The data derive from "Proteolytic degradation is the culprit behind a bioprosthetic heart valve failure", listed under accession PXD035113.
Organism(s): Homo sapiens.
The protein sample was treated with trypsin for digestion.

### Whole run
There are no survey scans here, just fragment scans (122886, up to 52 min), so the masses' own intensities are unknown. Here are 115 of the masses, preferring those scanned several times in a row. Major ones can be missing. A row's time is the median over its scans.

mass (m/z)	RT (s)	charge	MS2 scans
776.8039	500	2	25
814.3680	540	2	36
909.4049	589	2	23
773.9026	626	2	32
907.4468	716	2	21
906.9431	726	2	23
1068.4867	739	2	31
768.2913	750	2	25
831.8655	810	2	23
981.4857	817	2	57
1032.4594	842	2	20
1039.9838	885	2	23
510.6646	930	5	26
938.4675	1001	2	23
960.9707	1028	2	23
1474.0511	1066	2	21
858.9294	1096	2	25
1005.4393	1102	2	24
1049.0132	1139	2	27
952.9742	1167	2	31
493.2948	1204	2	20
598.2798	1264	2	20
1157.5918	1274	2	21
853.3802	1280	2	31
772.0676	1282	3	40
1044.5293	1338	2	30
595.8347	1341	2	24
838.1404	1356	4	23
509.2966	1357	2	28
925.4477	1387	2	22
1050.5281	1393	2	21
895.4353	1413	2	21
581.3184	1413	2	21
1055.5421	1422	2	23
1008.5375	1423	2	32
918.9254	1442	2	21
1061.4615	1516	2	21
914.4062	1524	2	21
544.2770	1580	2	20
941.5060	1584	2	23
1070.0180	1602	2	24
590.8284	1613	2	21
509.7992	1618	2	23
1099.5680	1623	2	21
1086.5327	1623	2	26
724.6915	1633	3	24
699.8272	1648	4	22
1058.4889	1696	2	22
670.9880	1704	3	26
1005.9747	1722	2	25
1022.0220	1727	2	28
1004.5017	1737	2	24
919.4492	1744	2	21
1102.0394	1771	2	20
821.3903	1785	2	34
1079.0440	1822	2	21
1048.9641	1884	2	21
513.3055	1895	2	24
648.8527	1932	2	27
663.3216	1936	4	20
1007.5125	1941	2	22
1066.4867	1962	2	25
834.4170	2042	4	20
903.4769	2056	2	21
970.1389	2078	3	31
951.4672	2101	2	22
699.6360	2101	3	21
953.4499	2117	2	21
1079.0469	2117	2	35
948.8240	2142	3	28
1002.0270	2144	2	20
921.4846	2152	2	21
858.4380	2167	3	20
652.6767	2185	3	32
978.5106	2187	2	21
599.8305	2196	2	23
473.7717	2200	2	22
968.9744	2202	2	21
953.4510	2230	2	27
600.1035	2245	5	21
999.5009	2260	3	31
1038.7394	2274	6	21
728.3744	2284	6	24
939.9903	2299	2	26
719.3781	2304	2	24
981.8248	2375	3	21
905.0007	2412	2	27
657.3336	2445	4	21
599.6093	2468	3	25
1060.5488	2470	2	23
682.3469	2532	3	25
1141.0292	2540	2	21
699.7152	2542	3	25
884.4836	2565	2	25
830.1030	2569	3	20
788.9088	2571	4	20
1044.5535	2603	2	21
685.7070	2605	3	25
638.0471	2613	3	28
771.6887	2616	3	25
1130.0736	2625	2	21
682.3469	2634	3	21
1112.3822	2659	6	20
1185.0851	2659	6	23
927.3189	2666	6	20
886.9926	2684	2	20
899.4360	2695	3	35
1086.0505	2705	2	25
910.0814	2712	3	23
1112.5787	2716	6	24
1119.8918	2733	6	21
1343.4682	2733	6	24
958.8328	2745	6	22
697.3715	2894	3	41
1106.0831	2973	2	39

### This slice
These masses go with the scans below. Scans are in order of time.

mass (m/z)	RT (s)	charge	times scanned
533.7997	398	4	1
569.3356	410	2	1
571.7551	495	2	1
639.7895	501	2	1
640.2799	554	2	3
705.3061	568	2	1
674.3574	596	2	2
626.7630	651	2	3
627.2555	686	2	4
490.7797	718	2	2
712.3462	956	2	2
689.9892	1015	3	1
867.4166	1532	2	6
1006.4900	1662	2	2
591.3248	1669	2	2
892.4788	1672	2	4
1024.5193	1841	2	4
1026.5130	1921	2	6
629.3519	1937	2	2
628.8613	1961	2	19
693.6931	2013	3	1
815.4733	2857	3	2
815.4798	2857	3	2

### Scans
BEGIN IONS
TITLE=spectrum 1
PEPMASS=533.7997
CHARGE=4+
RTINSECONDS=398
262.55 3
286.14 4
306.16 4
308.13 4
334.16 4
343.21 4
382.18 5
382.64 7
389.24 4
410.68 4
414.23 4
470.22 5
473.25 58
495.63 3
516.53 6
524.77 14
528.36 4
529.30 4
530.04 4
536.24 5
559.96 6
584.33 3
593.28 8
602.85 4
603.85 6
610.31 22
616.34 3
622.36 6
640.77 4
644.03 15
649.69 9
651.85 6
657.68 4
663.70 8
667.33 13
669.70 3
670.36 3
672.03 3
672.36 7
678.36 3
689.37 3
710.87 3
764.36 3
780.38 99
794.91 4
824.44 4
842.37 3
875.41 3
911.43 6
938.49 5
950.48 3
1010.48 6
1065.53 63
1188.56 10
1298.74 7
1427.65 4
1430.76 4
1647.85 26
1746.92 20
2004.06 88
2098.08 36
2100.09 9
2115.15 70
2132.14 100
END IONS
Proposed sequence: KGTVVAEKDRPHEGTRPVR, probability 90%
Fragment matches: {"343.21": "y6^2", "529.30": "precursor-H2O^4", "649.69": "y17^3", "794.91": "b15-NH3^2", "824.44": "y14^2", "1430.76": "y12-NH3", "1647.85": "y14", "1746.92": "y15", "2004.06": "y18"}

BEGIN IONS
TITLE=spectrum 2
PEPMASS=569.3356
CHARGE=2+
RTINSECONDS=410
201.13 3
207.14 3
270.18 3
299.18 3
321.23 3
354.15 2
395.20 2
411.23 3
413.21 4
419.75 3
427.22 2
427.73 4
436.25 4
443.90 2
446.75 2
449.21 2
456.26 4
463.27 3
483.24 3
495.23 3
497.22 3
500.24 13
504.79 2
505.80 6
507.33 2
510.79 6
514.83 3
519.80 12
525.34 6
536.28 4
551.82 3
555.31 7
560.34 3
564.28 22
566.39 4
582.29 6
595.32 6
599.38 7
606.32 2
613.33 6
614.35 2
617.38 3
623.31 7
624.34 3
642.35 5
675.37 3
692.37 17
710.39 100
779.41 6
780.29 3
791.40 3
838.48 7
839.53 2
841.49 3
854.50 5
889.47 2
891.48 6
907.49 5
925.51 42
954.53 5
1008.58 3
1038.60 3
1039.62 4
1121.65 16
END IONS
Proposed sequence: VISKPISEHK, probability 99%
Fragment matches: {"395.20": "y3-H2O", "411.23": "y7-NH3^2", "413.21": "y3", "419.75": "y7^2", "427.22": "internal PISE", "463.27": "y8^2", "500.24": "y4", "507.33": "b5-H2O", "510.79": "y9-H2O^2", "519.80": "y9^2", "525.34": "b5", "560.34": "precursor-H2O^2", "595.32": "y5-H2O", "613.33": "y5", "692.37": "y6-H2O", "710.39": "y6", "838.48": "y7", "854.50": "b8", "907.49": "y8-H2O", "925.51": "y8", "1038.60": "y9"}

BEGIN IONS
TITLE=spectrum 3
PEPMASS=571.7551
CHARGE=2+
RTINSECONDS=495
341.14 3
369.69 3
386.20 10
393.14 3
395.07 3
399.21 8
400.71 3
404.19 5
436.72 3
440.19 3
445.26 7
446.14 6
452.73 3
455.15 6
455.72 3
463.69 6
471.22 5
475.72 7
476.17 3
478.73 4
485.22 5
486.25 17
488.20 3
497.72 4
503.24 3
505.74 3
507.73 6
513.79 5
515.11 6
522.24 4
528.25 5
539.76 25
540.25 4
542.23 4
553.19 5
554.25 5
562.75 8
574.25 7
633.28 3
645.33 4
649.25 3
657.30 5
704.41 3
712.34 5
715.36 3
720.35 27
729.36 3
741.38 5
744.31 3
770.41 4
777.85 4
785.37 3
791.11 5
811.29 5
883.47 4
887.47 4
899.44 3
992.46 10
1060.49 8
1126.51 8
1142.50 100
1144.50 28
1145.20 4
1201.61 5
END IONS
Proposed sequence: SSM(+15.99)TPHSHSR, probability 40%
Fragment matches: {"399.21": "y3", "475.72": "y8-H2O^2", "486.25": "y4", "528.25": "y9^2", "539.76": "precursor-CH4SO^2", "562.75": "precursor-H2O^2", "720.35": "y6", "744.31": "b7"}

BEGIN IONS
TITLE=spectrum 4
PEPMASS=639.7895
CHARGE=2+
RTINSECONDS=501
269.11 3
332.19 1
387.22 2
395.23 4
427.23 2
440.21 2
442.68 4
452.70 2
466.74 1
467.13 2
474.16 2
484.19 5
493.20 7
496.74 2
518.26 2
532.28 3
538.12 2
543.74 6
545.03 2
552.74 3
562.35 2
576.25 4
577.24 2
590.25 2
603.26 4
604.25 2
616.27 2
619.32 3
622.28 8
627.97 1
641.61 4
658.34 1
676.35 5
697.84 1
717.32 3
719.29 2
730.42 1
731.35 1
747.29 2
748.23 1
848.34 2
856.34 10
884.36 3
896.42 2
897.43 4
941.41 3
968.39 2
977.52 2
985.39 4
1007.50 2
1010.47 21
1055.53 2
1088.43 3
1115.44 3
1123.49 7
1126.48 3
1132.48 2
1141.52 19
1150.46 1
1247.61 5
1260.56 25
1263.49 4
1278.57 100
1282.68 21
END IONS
Proposed sequence: HMNGYGSHTFK, probability 99%
Fragment matches: {"269.11": "b2", "395.23": "y3", "442.68": "b8^2", "484.19": "b9-H2O^2", "493.20": "b9^2", "496.74": "y9-H2O^2", "532.28": "y4", "619.32": "y5", "658.34": "y6-H2O", "676.35": "y6", "719.29": "a7", "747.29": "b7", "884.36": "b8", "896.42": "y8", "985.39": "b9", "1010.47": "y9", "1115.44": "b10-NH3", "1123.49": "y10-H2O", "1132.48": "b10", "1141.52": "y10", "1278.57": "precursor"}

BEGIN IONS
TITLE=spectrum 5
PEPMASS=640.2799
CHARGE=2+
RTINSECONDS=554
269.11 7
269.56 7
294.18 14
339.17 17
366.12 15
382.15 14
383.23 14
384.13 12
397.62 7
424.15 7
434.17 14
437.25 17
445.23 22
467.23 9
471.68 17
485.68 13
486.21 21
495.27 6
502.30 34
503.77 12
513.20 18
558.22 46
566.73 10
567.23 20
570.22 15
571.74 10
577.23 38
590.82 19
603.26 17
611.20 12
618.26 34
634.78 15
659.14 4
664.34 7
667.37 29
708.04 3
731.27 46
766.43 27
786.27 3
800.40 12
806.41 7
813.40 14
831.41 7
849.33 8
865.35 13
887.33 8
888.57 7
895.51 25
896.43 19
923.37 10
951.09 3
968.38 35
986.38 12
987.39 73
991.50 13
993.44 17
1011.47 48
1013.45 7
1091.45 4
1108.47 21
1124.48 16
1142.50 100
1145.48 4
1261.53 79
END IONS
Compared with scan 4, this peptide measures about 0.98 Da heavier. Recurring here: scan 4's b2 and y8. Moved by the same mass: that scan's b9 to 986.38, y10 to 1142.50.
Proposed sequence: HMN(+0.98)GYGSHTFK, probability 98%
Fragment matches: {"269.11": "b2", "294.18": "y2", "366.12": "b3-H2O", "384.13": "b3", "558.22": "b10-H2O^2", "567.23": "b10^2", "571.74": "y10^2", "896.43": "y8", "968.38": "b9-H2O", "986.38": "b9", "993.44": "y9-H2O", "1124.48": "y10-H2O", "1142.50": "y10"}

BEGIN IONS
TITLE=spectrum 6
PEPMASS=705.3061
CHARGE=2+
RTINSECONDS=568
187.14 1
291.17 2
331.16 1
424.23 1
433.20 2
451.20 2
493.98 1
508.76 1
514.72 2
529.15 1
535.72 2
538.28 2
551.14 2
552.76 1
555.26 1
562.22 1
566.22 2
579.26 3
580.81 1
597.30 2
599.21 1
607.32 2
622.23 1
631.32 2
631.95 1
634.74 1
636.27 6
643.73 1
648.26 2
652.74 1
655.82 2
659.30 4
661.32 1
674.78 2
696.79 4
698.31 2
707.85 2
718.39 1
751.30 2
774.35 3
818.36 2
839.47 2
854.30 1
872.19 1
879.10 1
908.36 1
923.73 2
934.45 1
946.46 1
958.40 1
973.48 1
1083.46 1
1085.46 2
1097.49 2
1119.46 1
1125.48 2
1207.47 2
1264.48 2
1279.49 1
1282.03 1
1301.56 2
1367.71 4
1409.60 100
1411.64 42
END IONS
Proposed sequence: RC(+57.02)VGWN(+0.98)GQC(+57.02)SGK, probability 65%
Fragment matches: {"291.17": "y3", "451.20": "y4", "562.22": "y5-NH3", "579.26": "y5", "631.32": "a5", "636.27": "y6", "659.30": "b5", "696.79": "precursor-NH3^2", "751.30": "y7", "774.35": "b6", "1119.46": "b9"}

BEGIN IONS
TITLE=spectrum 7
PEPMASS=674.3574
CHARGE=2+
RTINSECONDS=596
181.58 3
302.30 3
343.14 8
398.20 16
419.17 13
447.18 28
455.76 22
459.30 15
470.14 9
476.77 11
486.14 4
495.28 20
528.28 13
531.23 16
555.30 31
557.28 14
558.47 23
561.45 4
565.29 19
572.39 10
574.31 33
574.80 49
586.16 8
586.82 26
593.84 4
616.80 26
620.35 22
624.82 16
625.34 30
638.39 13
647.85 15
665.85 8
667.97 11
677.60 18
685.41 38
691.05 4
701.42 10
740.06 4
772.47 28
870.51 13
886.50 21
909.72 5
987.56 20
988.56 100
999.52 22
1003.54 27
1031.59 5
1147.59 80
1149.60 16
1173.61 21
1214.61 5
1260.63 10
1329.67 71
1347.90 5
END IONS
Proposed sequence: VTC(+57.02)TNAELVKGR, probability 99%
Fragment matches: {"343.14": "b3-H2O", "459.30": "y4", "565.29": "y10-H2O^2", "572.39": "y5", "624.82": "y11^2", "665.85": "precursor-NH3^2", "701.42": "y6", "772.47": "y7", "886.50": "y8", "987.56": "y9", "1147.59": "y10", "1173.61": "b11"}

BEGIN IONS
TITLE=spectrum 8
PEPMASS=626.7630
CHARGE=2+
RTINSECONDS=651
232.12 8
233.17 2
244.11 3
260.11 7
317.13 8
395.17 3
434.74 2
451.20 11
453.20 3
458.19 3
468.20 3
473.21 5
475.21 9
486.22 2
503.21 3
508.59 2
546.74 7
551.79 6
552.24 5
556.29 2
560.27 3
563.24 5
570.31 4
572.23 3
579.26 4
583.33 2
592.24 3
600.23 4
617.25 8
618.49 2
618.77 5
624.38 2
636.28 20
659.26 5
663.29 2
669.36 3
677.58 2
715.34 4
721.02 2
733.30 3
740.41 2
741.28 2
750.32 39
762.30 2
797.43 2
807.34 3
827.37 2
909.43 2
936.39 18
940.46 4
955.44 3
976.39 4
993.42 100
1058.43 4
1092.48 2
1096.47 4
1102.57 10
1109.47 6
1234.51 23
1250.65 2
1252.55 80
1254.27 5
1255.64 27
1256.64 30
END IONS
Proposed sequence: C(+57.02)VGWNGQC(+57.02)SGK, probability 99%
Fragment matches: {"232.12": "a2", "244.11": "internal GW", "260.11": "b2", "317.13": "b3", "451.20": "y4", "475.21": "a4", "503.21": "b4", "546.74": "y10^2", "579.26": "y5", "600.23": "b5-NH3", "617.25": "b5", "636.28": "y6", "733.30": "y7-NH3", "750.32": "y7", "936.39": "y8", "976.39": "y9-NH3", "993.42": "y9", "1092.48": "y10"}

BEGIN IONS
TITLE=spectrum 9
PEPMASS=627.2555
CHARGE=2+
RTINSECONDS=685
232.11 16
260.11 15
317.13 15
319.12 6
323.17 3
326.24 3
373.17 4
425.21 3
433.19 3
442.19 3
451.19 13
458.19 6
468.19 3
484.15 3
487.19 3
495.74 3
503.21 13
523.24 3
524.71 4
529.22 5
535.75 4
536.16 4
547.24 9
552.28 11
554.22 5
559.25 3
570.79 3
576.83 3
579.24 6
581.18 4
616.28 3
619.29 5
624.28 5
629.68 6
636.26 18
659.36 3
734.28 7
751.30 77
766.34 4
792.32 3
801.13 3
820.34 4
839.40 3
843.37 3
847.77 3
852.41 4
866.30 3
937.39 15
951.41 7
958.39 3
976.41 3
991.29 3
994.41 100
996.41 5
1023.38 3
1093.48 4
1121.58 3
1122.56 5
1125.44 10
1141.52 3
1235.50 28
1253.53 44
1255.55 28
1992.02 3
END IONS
Compared with scan 8, this peptide measures about 0.98 Da heavier. The peaks in common include that scan's b2, b3, b4 and y4. Shifted by that mass, divided by the ion's charge: scan 8's y7 to 751.30, y8 to 937.39, y9 to 994.41, y10 to 1093.48, y10^2 to 547.24.
Proposed sequence: C(+57.02)VGWN(+0.98)GQC(+57.02)SGK, probability 65%; or C(+57.02)VGWNGQ(+0.98)C(+57.02)SGK, probability 30%
Fragment matches (top candidate): {"232.11": "a2", "260.11": "b2", "317.13": "b3", "433.19": "y4-H2O", "451.19": "y4", "487.19": "internal WN(+0.98)GQ", "503.21": "b4", "547.24": "y10^2", "734.28": "y7-NH3", "751.30": "y7", "937.39": "y8", "976.41": "y9-H2O", "994.41": "y9", "1093.48": "y10"}

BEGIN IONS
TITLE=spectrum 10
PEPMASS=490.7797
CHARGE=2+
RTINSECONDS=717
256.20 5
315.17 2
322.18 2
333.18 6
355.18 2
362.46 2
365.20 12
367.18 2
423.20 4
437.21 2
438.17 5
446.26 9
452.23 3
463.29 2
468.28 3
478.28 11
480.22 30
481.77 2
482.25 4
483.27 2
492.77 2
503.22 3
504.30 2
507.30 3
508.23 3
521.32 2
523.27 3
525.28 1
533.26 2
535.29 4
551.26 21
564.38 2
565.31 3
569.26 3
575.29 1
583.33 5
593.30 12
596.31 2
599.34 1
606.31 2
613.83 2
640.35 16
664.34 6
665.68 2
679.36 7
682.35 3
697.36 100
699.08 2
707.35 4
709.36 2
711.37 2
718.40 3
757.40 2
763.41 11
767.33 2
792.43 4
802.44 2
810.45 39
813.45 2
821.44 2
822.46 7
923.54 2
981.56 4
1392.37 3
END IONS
Proposed sequence: (+57.02)-ILGGHLDAK, probability 90%
Fragment matches: {"256.20": "a2", "315.17": "y3-H2O", "333.18": "y3", "365.20": "internal LGGH", "423.20": "internal GHLD", "437.21": "internal HLDA", "446.26": "y4", "481.77": "precursor-H2O^2", "507.30": "a5", "535.29": "b5", "565.31": "y5-H2O", "583.33": "y5", "640.35": "y6", "679.36": "y7-H2O", "697.36": "y7", "763.41": "b7", "792.43": "y8-H2O", "810.45": "y8"}

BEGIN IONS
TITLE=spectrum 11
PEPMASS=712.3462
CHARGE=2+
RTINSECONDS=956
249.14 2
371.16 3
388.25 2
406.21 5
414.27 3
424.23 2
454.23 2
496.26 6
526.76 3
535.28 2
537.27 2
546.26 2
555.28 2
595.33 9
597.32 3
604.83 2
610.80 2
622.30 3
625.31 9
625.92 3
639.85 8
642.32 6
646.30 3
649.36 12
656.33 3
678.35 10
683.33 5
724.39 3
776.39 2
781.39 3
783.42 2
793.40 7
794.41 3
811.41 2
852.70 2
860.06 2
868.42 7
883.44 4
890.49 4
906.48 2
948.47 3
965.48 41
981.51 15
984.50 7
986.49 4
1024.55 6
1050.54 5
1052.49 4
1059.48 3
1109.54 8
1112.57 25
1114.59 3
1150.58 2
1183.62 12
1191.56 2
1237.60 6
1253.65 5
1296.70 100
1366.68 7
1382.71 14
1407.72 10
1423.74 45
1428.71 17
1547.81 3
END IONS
Proposed sequence: no peptide assigned

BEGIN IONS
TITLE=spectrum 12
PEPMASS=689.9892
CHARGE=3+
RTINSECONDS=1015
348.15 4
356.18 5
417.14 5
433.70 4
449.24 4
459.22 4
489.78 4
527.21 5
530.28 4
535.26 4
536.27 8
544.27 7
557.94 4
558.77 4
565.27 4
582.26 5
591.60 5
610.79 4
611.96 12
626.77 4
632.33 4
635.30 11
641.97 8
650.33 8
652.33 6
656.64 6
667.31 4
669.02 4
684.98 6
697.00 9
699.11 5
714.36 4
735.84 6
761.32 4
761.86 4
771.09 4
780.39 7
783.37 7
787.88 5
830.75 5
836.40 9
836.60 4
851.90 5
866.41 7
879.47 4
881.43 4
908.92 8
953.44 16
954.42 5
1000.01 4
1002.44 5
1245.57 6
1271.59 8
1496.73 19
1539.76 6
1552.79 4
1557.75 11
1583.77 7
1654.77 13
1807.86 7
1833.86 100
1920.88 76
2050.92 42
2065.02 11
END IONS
Proposed sequence: FSYSSGHVHLSSENKFQN, probability 99%
Fragment matches: {"433.70": "y7^2", "459.22": "internal SENK", "611.96": "y16^3", "650.33": "y5", "783.37": "y14-H2O^2", "866.41": "y7", "908.92": "y16-NH3^2", "953.44": "y8", "1002.44": "b9", "1271.59": "b12-H2O", "1496.73": "y13", "1583.77": "y14", "1807.86": "b16", "1833.86": "y16", "1920.88": "y17"}

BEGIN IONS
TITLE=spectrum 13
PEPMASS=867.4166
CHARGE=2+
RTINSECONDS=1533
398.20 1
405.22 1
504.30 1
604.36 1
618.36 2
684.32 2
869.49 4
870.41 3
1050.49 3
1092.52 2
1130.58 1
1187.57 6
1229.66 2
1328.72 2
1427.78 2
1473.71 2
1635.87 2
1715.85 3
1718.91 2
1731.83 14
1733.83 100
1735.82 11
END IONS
Proposed sequence: SSVAAMHWMDGSVVTR, probability 90%
Fragment matches: {"398.20": "b5-H2O", "618.36": "y6", "684.32": "b7", "870.41": "b8", "1050.49": "y9", "1187.57": "y10"}

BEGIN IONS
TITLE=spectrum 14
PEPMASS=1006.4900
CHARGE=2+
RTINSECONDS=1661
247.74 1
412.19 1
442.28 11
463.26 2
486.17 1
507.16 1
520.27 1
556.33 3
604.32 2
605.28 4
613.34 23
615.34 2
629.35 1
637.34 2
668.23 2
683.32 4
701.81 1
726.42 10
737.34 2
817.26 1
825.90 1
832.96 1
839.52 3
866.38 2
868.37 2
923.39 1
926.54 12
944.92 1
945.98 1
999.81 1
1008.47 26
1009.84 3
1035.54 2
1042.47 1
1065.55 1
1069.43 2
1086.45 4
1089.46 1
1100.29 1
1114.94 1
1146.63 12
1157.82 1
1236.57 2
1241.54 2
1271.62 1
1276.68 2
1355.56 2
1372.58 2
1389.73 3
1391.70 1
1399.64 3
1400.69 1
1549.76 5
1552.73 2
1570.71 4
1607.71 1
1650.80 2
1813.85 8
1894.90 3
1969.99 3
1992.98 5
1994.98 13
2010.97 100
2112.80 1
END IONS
Proposed sequence: VVYTC(+57.02)NEGYSLIGNPVAR, probability 90%
Fragment matches: {"442.28": "y4", "463.26": "b4", "556.33": "y5", "605.28": "b5-H2O", "613.34": "y6", "726.42": "y7", "737.34": "b6", "825.90": "y15^2", "839.52": "y8", "866.38": "b7", "923.39": "b8", "926.54": "y9", "1069.43": "b9-NH3", "1086.45": "b9", "1146.63": "y11", "1389.73": "y13", "1399.64": "b12", "1549.76": "y14", "1552.73": "b14-H2O", "1570.71": "b14", "1650.80": "y15", "1813.85": "y16", "1894.90": "y17-H2O"}

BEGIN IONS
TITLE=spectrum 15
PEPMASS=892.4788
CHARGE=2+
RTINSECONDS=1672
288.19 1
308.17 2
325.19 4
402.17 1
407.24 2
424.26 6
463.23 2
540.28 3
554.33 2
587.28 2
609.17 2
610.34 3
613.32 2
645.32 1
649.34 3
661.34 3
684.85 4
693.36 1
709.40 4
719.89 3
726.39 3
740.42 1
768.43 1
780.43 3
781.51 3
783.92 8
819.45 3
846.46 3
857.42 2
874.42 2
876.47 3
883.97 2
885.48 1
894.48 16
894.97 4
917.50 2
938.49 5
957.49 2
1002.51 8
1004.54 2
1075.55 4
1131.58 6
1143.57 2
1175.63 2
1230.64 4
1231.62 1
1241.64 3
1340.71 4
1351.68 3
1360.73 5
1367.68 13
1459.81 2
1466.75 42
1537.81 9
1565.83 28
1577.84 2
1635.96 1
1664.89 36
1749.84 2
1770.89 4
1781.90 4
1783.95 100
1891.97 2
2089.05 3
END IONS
Proposed sequence: NPLVWVHASPEHVVVT, probability 99%
Fragment matches: {"308.17": "internal VHA", "325.19": "b3", "424.26": "b4", "463.23": "internal PEHV", "554.33": "y5", "610.34": "b5", "709.40": "b6", "780.43": "y7", "846.46": "b7", "883.97": "precursor-NH3^2", "917.50": "b8", "938.49": "y9", "1004.54": "b9", "1075.55": "y10", "1230.64": "b11", "1367.68": "b12", "1466.75": "b13", "1565.83": "b14", "1664.89": "b15", "1783.95": "precursor"}

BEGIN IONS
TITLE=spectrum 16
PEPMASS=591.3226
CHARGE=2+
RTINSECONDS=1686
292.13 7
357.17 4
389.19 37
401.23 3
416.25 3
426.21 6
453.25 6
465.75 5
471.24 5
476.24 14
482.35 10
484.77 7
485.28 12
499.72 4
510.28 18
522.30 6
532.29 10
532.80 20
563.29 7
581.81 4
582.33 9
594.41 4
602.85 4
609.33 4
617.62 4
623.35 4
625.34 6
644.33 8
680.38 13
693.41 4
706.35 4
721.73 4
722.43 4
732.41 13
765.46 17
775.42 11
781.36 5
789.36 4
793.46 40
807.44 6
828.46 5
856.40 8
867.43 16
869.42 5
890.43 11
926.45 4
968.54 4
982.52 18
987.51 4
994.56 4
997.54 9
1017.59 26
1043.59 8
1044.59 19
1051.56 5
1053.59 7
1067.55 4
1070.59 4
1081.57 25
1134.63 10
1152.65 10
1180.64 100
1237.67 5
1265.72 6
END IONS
Proposed sequence: LAVTTHGLPC(+57.02)L, probability 50%
Fragment matches: {"292.13": "y2", "389.19": "y3", "623.35": "b6", "680.38": "b7", "765.46": "a8", "793.46": "b8"}

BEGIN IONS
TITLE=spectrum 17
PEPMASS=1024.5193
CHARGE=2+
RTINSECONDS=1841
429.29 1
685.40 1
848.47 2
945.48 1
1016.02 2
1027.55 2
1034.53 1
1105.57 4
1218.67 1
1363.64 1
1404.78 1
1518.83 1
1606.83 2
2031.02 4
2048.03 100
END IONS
Proposed sequence: ASQ(-17.03)SISSWLAWYQQKPGK, probability 35%
Fragment matches: {"429.29": "y4", "685.40": "y6", "848.47": "y7", "945.48": "y16^2", "1016.02": "precursor-NH3^2", "1034.53": "y8", "1105.57": "y9", "1218.67": "y10", "1363.64": "b12", "2048.03": "precursor"}

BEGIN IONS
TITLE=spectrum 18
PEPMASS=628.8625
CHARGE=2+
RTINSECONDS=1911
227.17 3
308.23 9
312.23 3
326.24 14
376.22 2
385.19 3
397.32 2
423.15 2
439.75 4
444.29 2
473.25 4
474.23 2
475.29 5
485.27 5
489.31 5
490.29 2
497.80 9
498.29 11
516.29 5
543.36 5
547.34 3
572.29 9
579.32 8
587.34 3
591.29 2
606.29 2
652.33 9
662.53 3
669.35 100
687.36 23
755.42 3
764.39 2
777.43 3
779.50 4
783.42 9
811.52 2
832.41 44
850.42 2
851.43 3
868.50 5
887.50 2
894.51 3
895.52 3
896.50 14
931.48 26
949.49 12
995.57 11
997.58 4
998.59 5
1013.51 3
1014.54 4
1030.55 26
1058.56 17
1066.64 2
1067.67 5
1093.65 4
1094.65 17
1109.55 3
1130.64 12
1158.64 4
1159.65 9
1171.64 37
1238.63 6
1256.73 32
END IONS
Proposed sequence: no peptide assigned

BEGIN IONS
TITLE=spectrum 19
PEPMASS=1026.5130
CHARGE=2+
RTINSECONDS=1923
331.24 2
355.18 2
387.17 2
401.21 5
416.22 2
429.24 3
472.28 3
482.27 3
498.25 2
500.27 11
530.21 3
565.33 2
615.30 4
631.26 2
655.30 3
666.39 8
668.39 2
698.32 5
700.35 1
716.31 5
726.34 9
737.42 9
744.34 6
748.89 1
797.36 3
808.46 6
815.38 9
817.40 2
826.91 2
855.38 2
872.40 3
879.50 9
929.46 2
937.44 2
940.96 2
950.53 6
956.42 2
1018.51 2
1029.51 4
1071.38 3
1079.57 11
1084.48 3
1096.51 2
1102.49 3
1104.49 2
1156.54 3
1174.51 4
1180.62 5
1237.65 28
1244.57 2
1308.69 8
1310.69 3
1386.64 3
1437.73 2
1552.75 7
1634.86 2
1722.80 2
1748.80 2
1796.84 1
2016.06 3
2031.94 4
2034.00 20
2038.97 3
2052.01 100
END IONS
Proposed sequence: ATLDVDEAGTEAAAATSFAIK, probability 99%
Fragment matches: {"331.24": "y3", "401.21": "b4", "472.28": "a5", "482.27": "b5-H2O", "500.27": "b5", "565.33": "y5", "615.30": "b6", "666.39": "y6", "726.34": "b7-H2O", "737.42": "y7", "744.34": "b7", "797.36": "b8-H2O", "808.46": "y8", "815.38": "b8", "817.40": "y17-H2O^2", "872.40": "b9", "879.50": "y9", "950.53": "y10", "1079.57": "y11", "1084.48": "b11-H2O", "1102.49": "b11", "1180.62": "y12", "1237.65": "y13", "1244.57": "b13", "1308.69": "y14", "1386.64": "b15", "1437.73": "y15", "1552.75": "y16", "2052.01": "precursor"}

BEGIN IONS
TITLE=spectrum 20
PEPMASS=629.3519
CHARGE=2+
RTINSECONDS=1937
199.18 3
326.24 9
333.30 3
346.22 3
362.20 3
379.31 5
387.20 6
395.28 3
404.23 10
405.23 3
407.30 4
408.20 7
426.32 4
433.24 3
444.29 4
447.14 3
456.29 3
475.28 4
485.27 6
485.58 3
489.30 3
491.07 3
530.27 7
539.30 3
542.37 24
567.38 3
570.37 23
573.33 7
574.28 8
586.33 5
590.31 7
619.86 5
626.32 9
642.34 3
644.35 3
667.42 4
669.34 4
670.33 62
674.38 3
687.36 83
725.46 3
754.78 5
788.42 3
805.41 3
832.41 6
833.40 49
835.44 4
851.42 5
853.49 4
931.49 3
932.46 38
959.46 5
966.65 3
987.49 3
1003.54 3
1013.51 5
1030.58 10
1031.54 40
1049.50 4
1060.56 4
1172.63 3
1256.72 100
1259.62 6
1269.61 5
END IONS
Proposed sequence: none found

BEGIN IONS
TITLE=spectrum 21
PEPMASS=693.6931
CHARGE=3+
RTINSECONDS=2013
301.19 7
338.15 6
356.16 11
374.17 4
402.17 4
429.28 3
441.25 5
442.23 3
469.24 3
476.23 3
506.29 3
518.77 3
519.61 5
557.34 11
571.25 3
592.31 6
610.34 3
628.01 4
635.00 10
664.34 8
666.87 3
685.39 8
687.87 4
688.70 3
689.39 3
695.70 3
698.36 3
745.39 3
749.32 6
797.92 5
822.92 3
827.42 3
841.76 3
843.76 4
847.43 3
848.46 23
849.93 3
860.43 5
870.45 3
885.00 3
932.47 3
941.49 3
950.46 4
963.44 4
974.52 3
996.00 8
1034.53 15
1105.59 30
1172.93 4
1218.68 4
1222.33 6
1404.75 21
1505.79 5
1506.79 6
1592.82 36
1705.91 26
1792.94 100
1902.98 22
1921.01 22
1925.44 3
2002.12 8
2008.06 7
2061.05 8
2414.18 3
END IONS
Proposed sequence: unidentified

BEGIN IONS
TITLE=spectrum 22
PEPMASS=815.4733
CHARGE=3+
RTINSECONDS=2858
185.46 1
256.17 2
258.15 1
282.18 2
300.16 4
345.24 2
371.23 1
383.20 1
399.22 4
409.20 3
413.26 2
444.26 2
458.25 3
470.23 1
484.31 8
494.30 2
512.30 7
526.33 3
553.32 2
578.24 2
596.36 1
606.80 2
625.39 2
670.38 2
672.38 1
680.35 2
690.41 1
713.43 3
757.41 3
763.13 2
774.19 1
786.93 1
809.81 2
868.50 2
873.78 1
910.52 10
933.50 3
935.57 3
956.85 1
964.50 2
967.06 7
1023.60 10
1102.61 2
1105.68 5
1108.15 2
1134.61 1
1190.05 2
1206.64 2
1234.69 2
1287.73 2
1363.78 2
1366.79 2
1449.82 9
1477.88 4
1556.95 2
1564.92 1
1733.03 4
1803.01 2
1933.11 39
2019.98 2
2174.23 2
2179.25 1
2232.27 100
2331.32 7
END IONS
Proposed sequence: LVGEILSAVLSQEGINILTHLPK, probability 90%
Fragment matches: {"300.16": "internal GEI", "371.23": "a4", "399.22": "b4", "484.31": "a5", "494.30": "b5-H2O", "512.30": "b5", "625.39": "b6", "809.81": "precursor-NH3^3", "910.52": "y17^2", "935.57": "y8", "967.06": "y18^2", "1023.60": "y19^2", "1105.68": "y10", "1234.69": "y11", "1449.82": "y13", "1733.03": "y16", "1803.01": "y17-NH3", "1933.11": "y18", "2232.27": "y21", "2331.32": "y22"}

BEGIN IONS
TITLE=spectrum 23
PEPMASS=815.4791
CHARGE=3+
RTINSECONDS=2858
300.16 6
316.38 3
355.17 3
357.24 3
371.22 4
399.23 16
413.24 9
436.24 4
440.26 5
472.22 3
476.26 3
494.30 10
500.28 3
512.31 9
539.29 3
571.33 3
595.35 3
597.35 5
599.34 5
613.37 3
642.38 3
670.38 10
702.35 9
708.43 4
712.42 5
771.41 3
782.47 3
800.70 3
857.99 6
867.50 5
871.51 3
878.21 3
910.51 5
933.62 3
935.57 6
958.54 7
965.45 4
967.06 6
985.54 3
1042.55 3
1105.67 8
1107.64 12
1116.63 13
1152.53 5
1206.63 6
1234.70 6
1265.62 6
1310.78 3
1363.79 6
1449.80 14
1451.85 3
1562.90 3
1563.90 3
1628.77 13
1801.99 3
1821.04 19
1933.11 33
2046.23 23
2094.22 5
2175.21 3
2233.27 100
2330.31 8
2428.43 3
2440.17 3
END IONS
Same precursor as scan 22 and at about the same time. The peaks in common include scan 22's b5, y8, y10, y11, y13, y17^2, y18 and y18^2.
Proposed sequence: LVGEILSAVLSQEGINILTHLPK, probability 99%
Fragment matches: {"300.16": "internal GEI", "357.24": "y3", "399.23": "b4", "413.24": "internal GEIL", "494.30": "y4", "512.31": "b5", "595.35": "y5", "708.43": "y6", "712.42": "b7", "857.99": "y16-H2O^2", "910.51": "y17^2", "935.57": "y8", "958.54": "y18-NH3^2", "967.06": "y18^2", "1105.67": "y10", "1107.64": "y21-H2O^2", "1116.63": "y21^2", "1234.70": "y11", "1449.80": "y13", "1562.90": "y14", "1563.90": "y14 13C", "1801.99": "y17-H2O", "1933.11": "y18", "2046.23": "y19", "2175.21": "y20"}

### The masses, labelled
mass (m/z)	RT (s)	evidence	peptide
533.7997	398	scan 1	KGTVVAEKDRPHEGTRPVR
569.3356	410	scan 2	VISKPISEHK
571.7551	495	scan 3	SSM(+15.99)TPHSHSR (only a guess)
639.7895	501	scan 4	HMNGYGSHTFK
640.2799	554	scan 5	HMN(+0.98)GYGSHTFK
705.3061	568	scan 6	RC(+57.02)VGWN(+0.98)GQC(+57.02)SGK (uncertain)
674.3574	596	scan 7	VTC(+57.02)TNAELVKGR
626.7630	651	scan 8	C(+57.02)VGWNGQC(+57.02)SGK
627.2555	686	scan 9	C(+57.02)VGWN(+0.98)GQC(+57.02)SGK (site uncertain)
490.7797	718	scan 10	(+57.02)-ILGGHLDAK
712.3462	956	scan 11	unassigned
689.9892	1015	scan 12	FSYSSGHVHLSSENKFQN
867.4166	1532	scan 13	SSVAAMHWMDGSVVTR
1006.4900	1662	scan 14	VVYTC(+57.02)NEGYSLIGNPVAR
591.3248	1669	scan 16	LAVTTHGLPC(+57.02)L (only a guess)
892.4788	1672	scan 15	NPLVWVHASPEHVVVT
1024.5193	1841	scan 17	ASQ(-17.03)SISSWLAWYQQKPGK (only a guess)
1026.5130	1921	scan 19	ATLDVDEAGTEAAAATSFAIK
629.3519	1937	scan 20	unassigned
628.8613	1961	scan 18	unassigned
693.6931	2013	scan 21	unassigned
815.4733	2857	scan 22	LVGEILSAVLSQEGINILTHLPK
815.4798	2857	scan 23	LVGEILSAVLSQEGINILTHLPK